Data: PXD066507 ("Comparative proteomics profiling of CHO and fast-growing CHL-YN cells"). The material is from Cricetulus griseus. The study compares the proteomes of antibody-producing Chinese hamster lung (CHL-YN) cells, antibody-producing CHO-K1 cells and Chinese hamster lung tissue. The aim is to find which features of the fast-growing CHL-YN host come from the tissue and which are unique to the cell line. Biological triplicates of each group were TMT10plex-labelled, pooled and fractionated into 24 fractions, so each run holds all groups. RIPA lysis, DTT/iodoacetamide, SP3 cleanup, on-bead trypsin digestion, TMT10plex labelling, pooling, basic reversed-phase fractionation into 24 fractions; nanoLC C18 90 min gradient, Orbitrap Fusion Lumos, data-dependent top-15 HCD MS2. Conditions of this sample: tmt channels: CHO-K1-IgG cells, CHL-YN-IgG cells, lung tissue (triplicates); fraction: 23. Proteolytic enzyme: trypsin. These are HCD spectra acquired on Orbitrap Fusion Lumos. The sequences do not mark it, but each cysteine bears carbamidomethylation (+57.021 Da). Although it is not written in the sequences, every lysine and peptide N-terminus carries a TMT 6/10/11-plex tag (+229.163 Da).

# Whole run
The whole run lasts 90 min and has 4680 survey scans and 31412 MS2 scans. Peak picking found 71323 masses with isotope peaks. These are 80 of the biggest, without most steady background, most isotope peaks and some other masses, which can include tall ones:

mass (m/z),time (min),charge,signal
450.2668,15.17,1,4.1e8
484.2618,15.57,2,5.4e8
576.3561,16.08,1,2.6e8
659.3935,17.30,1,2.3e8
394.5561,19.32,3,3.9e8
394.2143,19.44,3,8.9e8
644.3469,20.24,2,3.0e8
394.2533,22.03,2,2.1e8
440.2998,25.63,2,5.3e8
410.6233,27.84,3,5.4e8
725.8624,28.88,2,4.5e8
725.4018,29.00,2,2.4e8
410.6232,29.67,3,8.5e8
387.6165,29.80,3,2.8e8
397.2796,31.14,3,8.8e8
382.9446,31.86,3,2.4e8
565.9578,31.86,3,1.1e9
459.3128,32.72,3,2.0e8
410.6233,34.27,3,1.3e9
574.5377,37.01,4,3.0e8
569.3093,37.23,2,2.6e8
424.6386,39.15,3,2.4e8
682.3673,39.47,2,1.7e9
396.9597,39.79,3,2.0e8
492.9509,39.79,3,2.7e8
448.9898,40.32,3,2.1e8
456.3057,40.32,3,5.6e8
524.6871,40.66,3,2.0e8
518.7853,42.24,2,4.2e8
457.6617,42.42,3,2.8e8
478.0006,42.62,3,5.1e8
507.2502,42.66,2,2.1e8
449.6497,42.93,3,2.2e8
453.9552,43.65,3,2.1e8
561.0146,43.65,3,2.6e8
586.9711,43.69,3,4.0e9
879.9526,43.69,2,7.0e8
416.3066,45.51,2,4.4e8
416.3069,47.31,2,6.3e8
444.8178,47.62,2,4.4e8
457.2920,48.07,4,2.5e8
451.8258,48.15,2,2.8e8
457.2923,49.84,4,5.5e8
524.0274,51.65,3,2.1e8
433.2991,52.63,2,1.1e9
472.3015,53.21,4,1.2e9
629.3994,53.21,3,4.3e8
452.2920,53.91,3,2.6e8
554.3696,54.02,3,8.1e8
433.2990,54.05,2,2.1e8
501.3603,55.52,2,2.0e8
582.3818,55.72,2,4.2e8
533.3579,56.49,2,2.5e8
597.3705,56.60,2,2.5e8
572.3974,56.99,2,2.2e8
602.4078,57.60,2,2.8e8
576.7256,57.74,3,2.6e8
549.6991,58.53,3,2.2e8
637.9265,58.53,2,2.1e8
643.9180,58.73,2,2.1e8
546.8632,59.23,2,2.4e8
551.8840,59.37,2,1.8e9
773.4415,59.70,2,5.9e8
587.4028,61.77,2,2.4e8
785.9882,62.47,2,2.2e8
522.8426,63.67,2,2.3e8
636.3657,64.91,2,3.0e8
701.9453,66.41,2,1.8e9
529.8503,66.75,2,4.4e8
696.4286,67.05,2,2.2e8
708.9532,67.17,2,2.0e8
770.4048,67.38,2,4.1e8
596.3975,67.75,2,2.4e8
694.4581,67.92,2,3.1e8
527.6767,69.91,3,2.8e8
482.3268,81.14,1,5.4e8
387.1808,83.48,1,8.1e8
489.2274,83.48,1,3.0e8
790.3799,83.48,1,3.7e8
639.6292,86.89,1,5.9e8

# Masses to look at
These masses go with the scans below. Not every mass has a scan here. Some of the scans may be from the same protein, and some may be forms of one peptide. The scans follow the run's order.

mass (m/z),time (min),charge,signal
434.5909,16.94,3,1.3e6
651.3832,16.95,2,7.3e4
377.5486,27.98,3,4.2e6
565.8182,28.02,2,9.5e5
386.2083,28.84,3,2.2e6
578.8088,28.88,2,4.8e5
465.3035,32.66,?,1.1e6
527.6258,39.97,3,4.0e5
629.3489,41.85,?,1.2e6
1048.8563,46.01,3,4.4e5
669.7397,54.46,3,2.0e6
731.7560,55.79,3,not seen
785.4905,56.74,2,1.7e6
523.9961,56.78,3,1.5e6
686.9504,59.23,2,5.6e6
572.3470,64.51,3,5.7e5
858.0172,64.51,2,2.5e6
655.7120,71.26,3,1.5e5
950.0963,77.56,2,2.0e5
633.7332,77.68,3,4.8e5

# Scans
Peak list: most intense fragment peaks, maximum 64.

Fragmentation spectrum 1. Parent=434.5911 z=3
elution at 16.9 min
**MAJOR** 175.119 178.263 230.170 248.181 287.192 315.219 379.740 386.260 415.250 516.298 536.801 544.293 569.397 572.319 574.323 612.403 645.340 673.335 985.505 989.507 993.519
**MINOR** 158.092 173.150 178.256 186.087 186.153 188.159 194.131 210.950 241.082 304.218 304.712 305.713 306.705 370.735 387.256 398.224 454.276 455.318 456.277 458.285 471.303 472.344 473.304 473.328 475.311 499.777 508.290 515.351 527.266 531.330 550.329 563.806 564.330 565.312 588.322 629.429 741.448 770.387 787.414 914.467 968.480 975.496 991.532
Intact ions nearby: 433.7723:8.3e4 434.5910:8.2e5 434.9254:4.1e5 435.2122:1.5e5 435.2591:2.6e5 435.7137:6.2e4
Ion assignments: b3 = 544.293 | y3^2+ = 315.219 | cleaved tag = 230.170 | y1 = 175.119 | b2 = 415.250 | b4 = 673.335 | a3 = 516.298 | y3-NH3 = 612.403 | a4 = 645.340 | b1 = 287.192 | y4^2+ = 379.740 | a2 = 387.256 | int. PK = 455.318 | y2-NH3 = 515.351 | y3-NH3^2+ = 306.705 | y4-H2O^2+ = 370.735 | y6^2+ = 508.290 | y1-NH3 = 158.092 | y3 = 629.429 | b6^2+ = 564.330 | y6-NH3^2+ = 499.777 | b2-NH3 = 398.224 | b5 = 770.387 | y4-NH3 = 741.448 | b3-NH3 = 527.266
Putative peptide: GQEEPKR
Confidence: 0.98
Source protein: Tyrosine-protein phosphatase non-receptor type 13 (Ptpn13, A0A9J7EXY7)

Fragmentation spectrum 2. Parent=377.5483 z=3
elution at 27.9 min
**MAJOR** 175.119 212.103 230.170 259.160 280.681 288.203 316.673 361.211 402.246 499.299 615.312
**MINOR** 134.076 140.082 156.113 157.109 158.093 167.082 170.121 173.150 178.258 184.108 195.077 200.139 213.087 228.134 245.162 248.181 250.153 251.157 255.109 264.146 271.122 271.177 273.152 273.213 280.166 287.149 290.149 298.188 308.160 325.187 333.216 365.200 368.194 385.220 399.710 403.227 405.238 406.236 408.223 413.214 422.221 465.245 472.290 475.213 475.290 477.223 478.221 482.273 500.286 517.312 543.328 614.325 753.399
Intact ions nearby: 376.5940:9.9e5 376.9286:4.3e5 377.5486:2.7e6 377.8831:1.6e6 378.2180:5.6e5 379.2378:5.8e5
Ion assignments: y4 = 499.299 | y1 = 175.119 | cleaved tag = 230.170 | b3-NH3 = 615.312 | b3^2+ = 316.673 | b2^2+ = 259.160 | int. PN = 212.103 | b1 = 361.211 | y2 = 288.203 | y3 = 402.246 | y3-NH3 = 385.220 | y1-NH3 = 158.093 | a1 = 333.216 | b5^2+ = 422.221 | y4-NH3 = 482.273 | b2-NH3 = 500.286 | y2-NH3 = 271.177 | b5-H2O^2+ = 413.214 | int. NL-CO = 200.139 | int. PNL = 325.187 | int. NL = 228.134 | b4^2+ = 365.200 | y5 = 614.325 | y1-H2O = 157.109 | y4^2+ = 250.153 | y6-NH3 = 753.399 | int. PN-CO = 184.108 | int. DP = 213.087 | b3-NH3^2+ = 308.160 | b2 = 517.312
Putative peptide: MRDPNLR
Confidence: 0.99
Source protein: Acylglycerol kinase, mitochondrial (Agk, G3HGK7)

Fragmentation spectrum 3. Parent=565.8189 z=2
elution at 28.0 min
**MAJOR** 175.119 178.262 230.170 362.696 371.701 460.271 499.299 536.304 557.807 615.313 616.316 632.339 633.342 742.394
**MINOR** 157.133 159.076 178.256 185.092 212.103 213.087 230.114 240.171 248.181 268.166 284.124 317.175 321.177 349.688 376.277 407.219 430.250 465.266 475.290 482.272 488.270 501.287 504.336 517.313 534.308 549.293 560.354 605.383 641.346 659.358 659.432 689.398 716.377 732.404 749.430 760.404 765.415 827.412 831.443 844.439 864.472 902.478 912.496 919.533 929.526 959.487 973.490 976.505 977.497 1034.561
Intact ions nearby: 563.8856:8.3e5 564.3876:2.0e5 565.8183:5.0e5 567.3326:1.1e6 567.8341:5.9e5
Same neutral mass as scan 2, in a different charge state and at about the same time. Shared peaks include scan 2's b2, y1 and y4.
Ion assignments: y4 = 499.299 | cleaved tag = 230.170 | y1 = 175.119 | b3 = 632.339 | b3-NH3 = 615.313 | b2 = 517.313 | y4-NH3 = 482.272
Putative peptide: MRDPNLR
Confidence: 0.55
Source protein: Acylglycerol kinase, mitochondrial (Agk, G3HGK7), if the peptide is right

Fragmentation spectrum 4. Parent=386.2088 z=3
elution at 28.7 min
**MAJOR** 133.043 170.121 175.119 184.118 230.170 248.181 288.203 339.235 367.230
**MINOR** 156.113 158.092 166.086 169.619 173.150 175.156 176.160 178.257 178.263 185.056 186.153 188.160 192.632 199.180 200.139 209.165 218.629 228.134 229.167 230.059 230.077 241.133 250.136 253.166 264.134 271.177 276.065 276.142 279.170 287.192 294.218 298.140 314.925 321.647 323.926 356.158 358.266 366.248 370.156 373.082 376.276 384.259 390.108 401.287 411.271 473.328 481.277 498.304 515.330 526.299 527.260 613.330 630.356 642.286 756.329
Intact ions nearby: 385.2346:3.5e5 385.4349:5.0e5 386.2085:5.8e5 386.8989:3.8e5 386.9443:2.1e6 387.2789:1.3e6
Ion assignments: cleaved tag = 230.170 | b1 = 367.230 | y1 = 175.119 | imm C(cam) = 133.043 | a1 = 339.235 | y2 = 288.203 | b1^2+ = 184.118 | y2-NH3 = 271.177 | y4 = 515.330 | y3 = 401.287 | y3-NH3^2+ = 192.632 | y1-NH3 = 158.092 | b3^2+ = 321.647 | b3 = 642.286 | y5 = 630.356 | b4-NH3^2+ = 370.156 | b4 = 756.329 | y4-NH3 = 498.304 | b2^2+ = 264.134 | y5-NH3 = 613.330 | int. CDN = 390.108 | y3-NH3 = 384.259 | b2 = 527.260
Putative peptide: HCDNLLR
Confidence: 0.99
Source protein: Acylglycerol kinase, mitochondrial (Agk, G3HGK7)

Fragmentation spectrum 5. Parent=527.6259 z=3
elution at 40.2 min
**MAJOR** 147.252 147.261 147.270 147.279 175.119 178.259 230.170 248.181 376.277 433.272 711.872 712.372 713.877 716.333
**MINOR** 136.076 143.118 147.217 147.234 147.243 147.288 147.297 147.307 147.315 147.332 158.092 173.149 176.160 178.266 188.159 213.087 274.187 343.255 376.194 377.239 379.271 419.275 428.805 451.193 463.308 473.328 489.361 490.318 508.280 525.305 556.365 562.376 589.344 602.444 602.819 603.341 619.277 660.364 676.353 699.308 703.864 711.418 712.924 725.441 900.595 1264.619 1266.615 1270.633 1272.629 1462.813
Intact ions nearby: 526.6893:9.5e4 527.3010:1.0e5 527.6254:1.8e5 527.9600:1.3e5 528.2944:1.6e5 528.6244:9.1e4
Ion assignments: cleaved tag = 230.170 | y7 = 716.333 | y1 = 175.119 | b3^2+ = 433.272 | b1 = 377.239 | y9^2+ = 602.819 | b8^2+ = 660.364 | b2 = 508.280 | y1-NH3 = 158.092 | y7-NH3 = 699.308 | b7^2+ = 603.341 | y3 = 376.194 | y6 = 619.277
Putative peptide: FMKPGGENSR
Confidence: 0.99
Source protein: Sterol carrier protein 2 (Scp2, G3GW11)

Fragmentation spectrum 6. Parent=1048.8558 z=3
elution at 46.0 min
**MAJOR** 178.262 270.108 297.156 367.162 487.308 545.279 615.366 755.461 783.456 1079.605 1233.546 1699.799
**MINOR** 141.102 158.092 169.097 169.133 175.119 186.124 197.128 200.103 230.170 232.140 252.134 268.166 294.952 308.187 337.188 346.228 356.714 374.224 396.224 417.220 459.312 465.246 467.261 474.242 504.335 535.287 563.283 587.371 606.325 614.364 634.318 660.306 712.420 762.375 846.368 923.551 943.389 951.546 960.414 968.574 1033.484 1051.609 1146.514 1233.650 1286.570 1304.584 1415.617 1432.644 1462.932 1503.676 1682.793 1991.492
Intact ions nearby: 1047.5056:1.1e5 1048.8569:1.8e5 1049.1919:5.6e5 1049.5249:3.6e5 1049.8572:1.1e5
Ion assignments: b4 = 615.366 | int. PPGD = 367.162 | b6 = 783.456 | y7 = 545.279 | b9 = 1079.605 | y19 = 1699.799 | b3 = 487.308 | int. PGD = 270.108 | int. QPA = 297.156 | y14 = 1233.546 | a6 = 755.461 | y15 = 1304.584 | b8 = 951.546 | a4 = 587.371 | y17 = 1503.676 | y8 = 660.306 | a9 = 1051.609 | int. PA = 169.097 | a3 = 459.312 | b5 = 712.420 | int. PV-CO = 169.133 | b2 = 374.224 | y23^2+ = 1033.484 | y10 = 846.368 | y16 = 1432.644 | y13 = 1146.514 | y11 = 960.414 | y16-NH3 = 1415.617 | int. PVA = 268.166 | y6 = 474.242 | int. PAPAQ = 465.246 | int. PVAQ = 396.224 | int. PV = 197.128 | a8 = 923.551 | y5 = 417.220 | cleaved tag = 230.170 | int. PPGDPV = 563.283 | int. PA-CO = 141.102 | int. PAPA = 337.188 | int. PVAQA = 467.261 | y1 = 175.119 | y2 = 232.140 | y11-NH3 = 943.389 | int. AQ = 200.103 | y15-H2O = 1286.570 | a2 = 346.228 | int. PPG = 252.134 | y1-NH3 = 158.092
Putative peptide: GSLQPAPAQPPGDPVAQASVSNGEDAGGGAGR
Confidence: 0.99
Source protein: Ubiquitin domain-containing protein UBFD1 (Ubfd1, A0A9J7JJ80)

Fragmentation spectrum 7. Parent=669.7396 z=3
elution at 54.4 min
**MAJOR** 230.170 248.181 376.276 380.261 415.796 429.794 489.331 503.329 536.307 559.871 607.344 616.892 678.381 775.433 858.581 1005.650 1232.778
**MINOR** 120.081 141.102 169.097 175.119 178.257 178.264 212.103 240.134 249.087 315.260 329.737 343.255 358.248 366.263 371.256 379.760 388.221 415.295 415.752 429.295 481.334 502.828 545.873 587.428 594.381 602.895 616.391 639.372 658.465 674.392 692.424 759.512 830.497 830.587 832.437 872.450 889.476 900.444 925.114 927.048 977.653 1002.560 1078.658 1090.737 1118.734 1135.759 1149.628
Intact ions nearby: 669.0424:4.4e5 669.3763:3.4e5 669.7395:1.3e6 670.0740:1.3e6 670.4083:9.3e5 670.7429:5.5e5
Ion assignments: b5^2+ = 503.329 | y5 = 775.433 | b4^2+ = 429.794 | y3 = 607.344 | b7^2+ = 616.892 | cleaved tag = 230.170 | b3^2+ = 380.261 | y2 = 536.307 | b6^2+ = 559.871 | y4 = 678.381 | b5 = 1005.650 | y1 = 376.276 | b4 = 858.581 | b7 = 1232.778 | y6 = 889.476 | b3 = 759.512 | y5^2+ = 388.221 | b6 = 1118.734 | a4 = 830.587 | a5 = 977.653 | int. PA = 169.097 | b1 = 587.428 | int. PA-CO = 141.102 | b9-NH3^2+ = 692.424 | imm F = 120.081 | int. PAA = 240.134 | b2 = 658.465 | y7 = 1002.560 | b2^2+ = 329.737 | int. NP = 212.103 | b3-H2O^2+ = 371.256 | y8 = 1149.628 | a6 = 1090.737 | y6-NH3 = 872.450
Putative peptide: KATVFLNPAACK
Confidence: 0.99
Source protein: Acylglycerol kinase, mitochondrial (Agk, G3HGK7)

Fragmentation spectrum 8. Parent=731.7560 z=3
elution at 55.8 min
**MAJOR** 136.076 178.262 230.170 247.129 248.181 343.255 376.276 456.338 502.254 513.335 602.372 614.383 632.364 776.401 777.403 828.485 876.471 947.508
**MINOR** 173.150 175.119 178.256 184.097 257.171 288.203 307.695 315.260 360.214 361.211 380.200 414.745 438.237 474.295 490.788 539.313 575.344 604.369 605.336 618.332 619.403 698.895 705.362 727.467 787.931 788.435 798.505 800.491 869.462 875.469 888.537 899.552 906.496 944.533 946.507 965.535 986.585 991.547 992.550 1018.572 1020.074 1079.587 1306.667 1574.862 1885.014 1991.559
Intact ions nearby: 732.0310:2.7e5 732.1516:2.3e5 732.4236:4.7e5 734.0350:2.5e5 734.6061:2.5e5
Ion assignments: cleaved tag = 230.170 | y1 = 376.276 | imm Y = 136.076 | b1 = 343.255 | b2 = 456.338 | b6 = 888.537 | y3 = 604.369 | a1 = 315.260 | y6 = 965.535 | b3 = 619.403 | y13^2+ = 869.462 | y12 = 1574.862 | y12^2+ = 787.931
Putative peptide: IIYPTAPSRPYTPMK
Confidence: 0.99
Source protein: Lysophospholipase-like protein 1 (Lyplal1, A0A8C2QJB4)

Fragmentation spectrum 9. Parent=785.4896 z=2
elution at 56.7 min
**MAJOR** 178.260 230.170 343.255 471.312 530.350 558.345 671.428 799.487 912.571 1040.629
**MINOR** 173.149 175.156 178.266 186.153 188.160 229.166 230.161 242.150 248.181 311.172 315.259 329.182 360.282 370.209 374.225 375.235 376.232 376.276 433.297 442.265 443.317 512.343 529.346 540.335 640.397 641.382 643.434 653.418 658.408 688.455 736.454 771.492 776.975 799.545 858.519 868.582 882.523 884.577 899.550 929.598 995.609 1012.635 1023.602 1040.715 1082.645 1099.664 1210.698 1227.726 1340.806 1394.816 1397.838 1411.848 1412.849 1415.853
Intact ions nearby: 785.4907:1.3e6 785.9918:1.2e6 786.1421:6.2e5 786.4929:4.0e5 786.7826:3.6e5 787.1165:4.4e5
Ion assignments: y3 = 530.350 | cleaved tag = 230.170 | b5 = 799.487 | b7 = 1040.629 | b6 = 912.571 | b3 = 558.345 | b4 = 671.428 | b2 = 471.312 | b1 = 343.255 | y5 = 771.492 | y4-NH3 = 641.382 | a1 = 315.259 | y1 = 376.276 | y4 = 658.408 | y7 = 1012.635 | a4 = 643.434 | y2 = 433.297 | y6 = 899.550 | y8 = 1099.664 | y4-H2O = 640.397 | prec-NH3^2+ = 776.975 | y6-NH3 = 882.523 | b4-H2O = 653.418 | a6 = 884.577 | y9 = 1227.726 | int. LQ = 242.150 | a2 = 443.317 | int. QSL = 329.182 | b3-H2O = 540.335 | b7-NH3 = 1023.602 | y9-NH3 = 1210.698 | y8-NH3 = 1082.645 | int. QSL-H2O = 311.172 | y3-H2O = 512.343 | y7-NH3 = 995.609 | int. QLQ = 370.209 | int. SLQL = 442.265
Putative peptide: LQSLQLQPGK
Confidence: 0.99
Source protein: Sterol carrier protein 2 (Scp2, G3GW11)

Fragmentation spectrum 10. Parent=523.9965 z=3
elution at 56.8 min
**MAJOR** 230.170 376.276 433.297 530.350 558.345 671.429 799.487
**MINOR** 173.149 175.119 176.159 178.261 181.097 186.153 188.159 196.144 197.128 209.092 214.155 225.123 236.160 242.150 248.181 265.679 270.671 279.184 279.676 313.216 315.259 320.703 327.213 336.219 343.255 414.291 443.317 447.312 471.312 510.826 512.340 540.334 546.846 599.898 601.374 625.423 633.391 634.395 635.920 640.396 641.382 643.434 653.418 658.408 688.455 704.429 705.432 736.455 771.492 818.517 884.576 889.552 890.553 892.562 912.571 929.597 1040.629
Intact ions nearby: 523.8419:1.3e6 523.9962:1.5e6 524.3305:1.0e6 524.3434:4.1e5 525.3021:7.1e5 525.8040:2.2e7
The same neutral mass as scan 9, in a different charge state and at about the same time. The peaks in common include that scan's b5, b6, b7, y1, y2, y3, y4 and y5.
Ion assignments: y3 = 530.350 | b3 = 558.345 | b5 = 799.487 | b4 = 671.429 | y2 = 433.297 | cleaved tag = 230.170 | y1 = 376.276 | b2 = 471.312 | y3^2+ = 265.679 | b3-H2O = 540.334 | b1 = 343.255 | y5 = 771.492 | a4 = 643.434 | y4-NH3 = 641.382 | b6 = 912.571 | a1 = 315.259 | int. LQ = 242.150 | b4-H2O = 653.418 | a6 = 884.576 | y4 = 658.408 | int. LQ-CO = 214.155 | b7 = 1040.629 | y4-H2O = 640.396 | a2 = 443.317 | y3-H2O = 512.340
Putative peptide: LQSLQLQPGK
Confidence: 0.99
Source protein: Sterol carrier protein 2 (Scp2, G3GW11)

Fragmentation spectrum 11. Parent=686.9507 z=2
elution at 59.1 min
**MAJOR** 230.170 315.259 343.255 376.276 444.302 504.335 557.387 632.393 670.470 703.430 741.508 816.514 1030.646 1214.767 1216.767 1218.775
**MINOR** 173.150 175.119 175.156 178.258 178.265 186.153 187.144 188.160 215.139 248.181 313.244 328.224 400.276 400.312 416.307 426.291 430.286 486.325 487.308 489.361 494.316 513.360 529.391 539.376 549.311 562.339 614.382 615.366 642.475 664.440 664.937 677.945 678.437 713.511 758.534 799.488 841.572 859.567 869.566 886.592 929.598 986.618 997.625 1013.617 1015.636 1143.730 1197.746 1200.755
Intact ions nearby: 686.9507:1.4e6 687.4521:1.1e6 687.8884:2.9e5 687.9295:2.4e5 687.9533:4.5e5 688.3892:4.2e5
Ion assignments: cleaved tag = 230.170 | b4 = 670.470 | y4 = 703.430 | b3 = 557.387 | b2 = 444.302 | b1 = 343.255 | y1 = 376.276 | y7 = 1030.646 | b5 = 741.508 | y5 = 816.514 | y3 = 632.393 | y2 = 504.335 | a1 = 315.259 | b6 = 869.566 | y6 = 929.598 | a3 = 529.391 | y3-NH3 = 615.366 | b7 = 997.625 | prec-H2O^2+ = 677.945 | prec-NH3^2+ = 678.437 | a4 = 642.475 | b3-H2O = 539.376 | a2 = 416.307 | y2-NH3 = 487.308 | a6 = 841.572 | int. TL = 215.139 | b2-H2O = 426.291 | y3-H2O = 614.382 | y2-H2O = 486.325 | int. TLL = 328.224 | a5 = 713.511 | y5-NH3 = 799.488 | y7-NH3 = 1013.617 | int. TL-CO = 187.144
Putative peptide: LTLLAQQK
Confidence: 0.99
Source protein: long-chain-fatty-acid--CoA ligase (LOC100772169, A0A8C2M8S7)

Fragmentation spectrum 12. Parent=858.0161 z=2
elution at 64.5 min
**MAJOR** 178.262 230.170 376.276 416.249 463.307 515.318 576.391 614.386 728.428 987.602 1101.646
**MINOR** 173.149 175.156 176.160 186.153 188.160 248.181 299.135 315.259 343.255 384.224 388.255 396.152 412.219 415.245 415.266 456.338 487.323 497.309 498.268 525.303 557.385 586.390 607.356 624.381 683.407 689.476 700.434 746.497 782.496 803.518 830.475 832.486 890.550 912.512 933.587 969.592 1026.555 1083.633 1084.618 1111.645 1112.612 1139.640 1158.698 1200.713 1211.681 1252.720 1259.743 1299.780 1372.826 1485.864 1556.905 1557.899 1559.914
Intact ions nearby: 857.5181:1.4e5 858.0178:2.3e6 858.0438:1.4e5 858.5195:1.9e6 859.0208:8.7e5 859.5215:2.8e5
Ion assignments: cleaved tag = 230.170 | b1 = 416.249 | y8 = 987.602 | b2 = 515.318 | b4 = 728.428 | b3 = 614.386 | y2 = 463.307 | y9 = 1101.646 | y1 = 376.276 | y3 = 576.391 | a1 = 388.255 | y10 = 1200.713 | y6 = 803.518 | a2 = 487.323 | y7 = 890.550 | y11 = 1299.780 | y5 = 746.497 | b8 = 1026.555 | a4 = 700.434 | int. PSGGL = 412.219 | a3 = 586.390 | b9 = 1139.640 | y9-NH3 = 1084.618 | y4 = 689.476 | y8-H2O = 969.592 | b10 = 1252.720 | b6 = 912.512 | int. PSGGLI = 525.303 | b2-H2O = 497.309 | a9 = 1111.645 | int. NPS = 299.135 | y9-H2O = 1083.633
Putative peptide: WVVNPSGGLISK
Confidence: 0.99
Source protein: Sterol carrier protein 2 (Scp2, G3GW11)

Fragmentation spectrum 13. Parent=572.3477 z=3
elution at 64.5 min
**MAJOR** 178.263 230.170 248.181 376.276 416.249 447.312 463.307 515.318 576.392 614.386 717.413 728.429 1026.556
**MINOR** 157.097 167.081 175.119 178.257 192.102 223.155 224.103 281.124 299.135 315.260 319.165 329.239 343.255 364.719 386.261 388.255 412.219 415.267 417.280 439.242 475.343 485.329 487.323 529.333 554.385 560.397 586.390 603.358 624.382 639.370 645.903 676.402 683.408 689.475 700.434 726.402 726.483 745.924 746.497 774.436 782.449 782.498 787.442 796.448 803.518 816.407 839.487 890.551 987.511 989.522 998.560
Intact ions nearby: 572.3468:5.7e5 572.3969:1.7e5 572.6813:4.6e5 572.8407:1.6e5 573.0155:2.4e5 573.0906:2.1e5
Same neutral mass as scan 12, in a different charge state and at about the same time. Shared peaks include scan 12's b8, y1, y2, y3, y4, y5, y6 and y7.
Ion assignments: y1 = 376.276 | y2 = 463.307 | b4 = 728.429 | cleaved tag = 230.170 | y3 = 576.392 | b3 = 614.386 | b2 = 515.318 | b8 = 1026.556 | b1 = 416.249 | y6 = 803.518 | int. NPS = 299.135 | y5 = 746.497 | a4 = 700.434 | a2 = 487.323 | y2-H2O^2+ = 223.155 | int. NPS-H2O = 281.124 | y7 = 890.551 | y4 = 689.475 | a1 = 388.255 | a8 = 998.560 | a3 = 586.390 | int. PSGGL = 412.219
Putative peptide: WVVNPSGGLISK
Confidence: 0.99
Source protein: Sterol carrier protein 2 (Scp2, G3GW11)
Another precursor seems to contribute: VFYSIMR (2+, m/z 572.82): y1 = 175.119 | b3 = 639.370 | b4 = 726.402 | y6 = 816.407 | b5 = 839.487

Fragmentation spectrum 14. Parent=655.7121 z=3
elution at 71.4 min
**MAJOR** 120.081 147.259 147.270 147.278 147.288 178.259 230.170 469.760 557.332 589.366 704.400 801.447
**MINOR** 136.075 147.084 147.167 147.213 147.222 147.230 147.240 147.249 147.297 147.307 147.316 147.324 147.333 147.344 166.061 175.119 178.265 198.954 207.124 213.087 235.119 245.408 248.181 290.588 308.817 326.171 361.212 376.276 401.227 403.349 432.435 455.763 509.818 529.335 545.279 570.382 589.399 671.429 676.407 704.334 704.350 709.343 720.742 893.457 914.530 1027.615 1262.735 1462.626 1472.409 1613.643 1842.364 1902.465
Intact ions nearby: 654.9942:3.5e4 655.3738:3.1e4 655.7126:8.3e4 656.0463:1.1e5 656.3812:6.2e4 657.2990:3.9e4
Ion assignments: b4 = 704.400 | b3 = 557.332 | imm F = 120.081 | b5 = 801.447 | y5 = 589.366 | cleaved tag = 230.170 | b6^2+ = 469.760 | b1 = 361.212 | y8 = 914.530 | y1 = 175.119 | y9 = 1027.615 | int. LPD = 326.171 | a4 = 676.407 | y7^2+ = 401.227 | a3 = 529.335
Putative peptide: MPVFPHLLPDITVTR
Confidence: 0.99
Source protein: Tyrosine-protein phosphatase non-receptor type 13 (Ptpn13, A0A9J7EXY7)

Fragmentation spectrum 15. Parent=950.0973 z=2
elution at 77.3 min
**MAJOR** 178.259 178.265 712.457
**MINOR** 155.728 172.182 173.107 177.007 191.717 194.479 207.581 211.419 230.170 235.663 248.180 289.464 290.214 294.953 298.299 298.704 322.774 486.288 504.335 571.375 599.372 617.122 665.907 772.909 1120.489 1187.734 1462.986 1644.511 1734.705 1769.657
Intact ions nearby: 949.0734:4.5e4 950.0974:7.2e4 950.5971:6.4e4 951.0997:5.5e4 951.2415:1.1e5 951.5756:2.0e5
Ion assignments: b5 = 712.457 | cleaved tag = 230.170 | b4 = 599.372 | b3 = 486.288 | y8 = 1187.734 | a4 = 571.375 | y2 = 504.335
Putative peptide: AGQLLPVVQFLQK
Confidence: 0.90
Source protein: Periodic tryptophan protein 2 homolog (Pwp2, A0A8C2QLU6)

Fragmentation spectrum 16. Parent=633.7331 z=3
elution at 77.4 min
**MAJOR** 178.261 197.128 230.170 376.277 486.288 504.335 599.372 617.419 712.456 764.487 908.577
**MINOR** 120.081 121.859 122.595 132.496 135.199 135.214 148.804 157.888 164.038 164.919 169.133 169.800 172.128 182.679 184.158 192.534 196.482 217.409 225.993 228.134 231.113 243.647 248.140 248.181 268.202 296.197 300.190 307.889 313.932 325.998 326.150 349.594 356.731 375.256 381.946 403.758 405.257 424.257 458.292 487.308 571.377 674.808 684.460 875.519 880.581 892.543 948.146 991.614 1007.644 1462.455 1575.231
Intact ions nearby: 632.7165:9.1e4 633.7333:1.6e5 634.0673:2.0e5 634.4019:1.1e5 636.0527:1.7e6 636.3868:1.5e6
Same neutral mass as scan 15, at another charge and at about the same time. Recurring here: scan 15's b3, b4, b5 and y2.
Ion assignments: b5 = 712.456 | b4 = 599.372 | y2 = 504.335 | b3 = 486.288 | y1 = 376.277 | y3 = 617.419 | y4 = 764.487 | cleaved tag = 230.170 | b7 = 908.577 | int. PV = 197.128 | int. PV-CO = 169.133 | y5 = 892.543 | y2-NH3 = 487.308 | a4 = 571.377 | a5 = 684.460 | y5-NH3 = 875.519 | int. PVV = 296.197 | imm F = 120.081 | b8 = 1007.644 | y6 = 991.614 | a7 = 880.581 | int. PVVQ = 424.257 | int. VQ = 228.134 | a3 = 458.292
Putative peptide: AGQLLPVVQFLQK
Confidence: 0.99
Source protein: Periodic tryptophan protein 2 homolog (Pwp2, A0A8C2QLU6)

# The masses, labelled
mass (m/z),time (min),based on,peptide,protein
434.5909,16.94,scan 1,GQEEPKR,Ptpn13
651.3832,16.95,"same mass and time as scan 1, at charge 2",GQEEPKR,Ptpn13
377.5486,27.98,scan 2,MRDPNLR,Agk
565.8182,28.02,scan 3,MRDPNLR (uncertain),"Agk, if the peptide is right"
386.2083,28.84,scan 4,HCDNLLR,Agk
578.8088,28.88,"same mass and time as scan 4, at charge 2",HCDNLLR,Agk
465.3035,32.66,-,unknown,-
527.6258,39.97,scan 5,FMKPGGENSR,Scp2
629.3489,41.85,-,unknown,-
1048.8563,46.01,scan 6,GSLQPAPAQPPGDPVAQASVSNGEDAGGGAGR,Ubfd1
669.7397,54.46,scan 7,KATVFLNPAACK,Agk
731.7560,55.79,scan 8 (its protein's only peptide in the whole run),IIYPTAPSRPYTPMK,Lyplal1 (rests on one peptide)
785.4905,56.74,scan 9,LQSLQLQPGK,Scp2
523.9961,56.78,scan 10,LQSLQLQPGK,Scp2
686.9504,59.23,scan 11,LTLLAQQK,long-chain-fatty-acid--CoA ligase (A0A8C2M8S7)
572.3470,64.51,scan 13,WVVNPSGGLISK,Scp2
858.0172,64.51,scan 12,WVVNPSGGLISK,Scp2
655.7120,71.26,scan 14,MPVFPHLLPDITVTR,Ptpn13
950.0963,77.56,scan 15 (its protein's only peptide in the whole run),AGQLLPVVQFLQK,Pwp2 (rests on one peptide)
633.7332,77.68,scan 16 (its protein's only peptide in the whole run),AGQLLPVVQFLQK,Pwp2 (rests on one peptide)

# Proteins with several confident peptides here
- Scans 1 and 14: 2 peptides of Tyrosine-protein phosphatase non-receptor type 13 (Ptpn13, A0A9J7EXY7). These scans cover residues 1694-1700 and 1870-1884 of its 2490 residues.
- Scans 2, 4 and 7: 3 peptides of Acylglycerol kinase, mitochondrial (Agk, G3HGK7). These scans cover residues 33-39, 62-73 and 352-358 of its 421 residues. Scan 3 may belong here too.
- Scans 5, 9, 10, 12 and 13: 3 peptides of Sterol carrier protein 2 (Scp2, G3GW11). These scans cover residues 24-33, 342-353 and 535-544 of its 547 residues.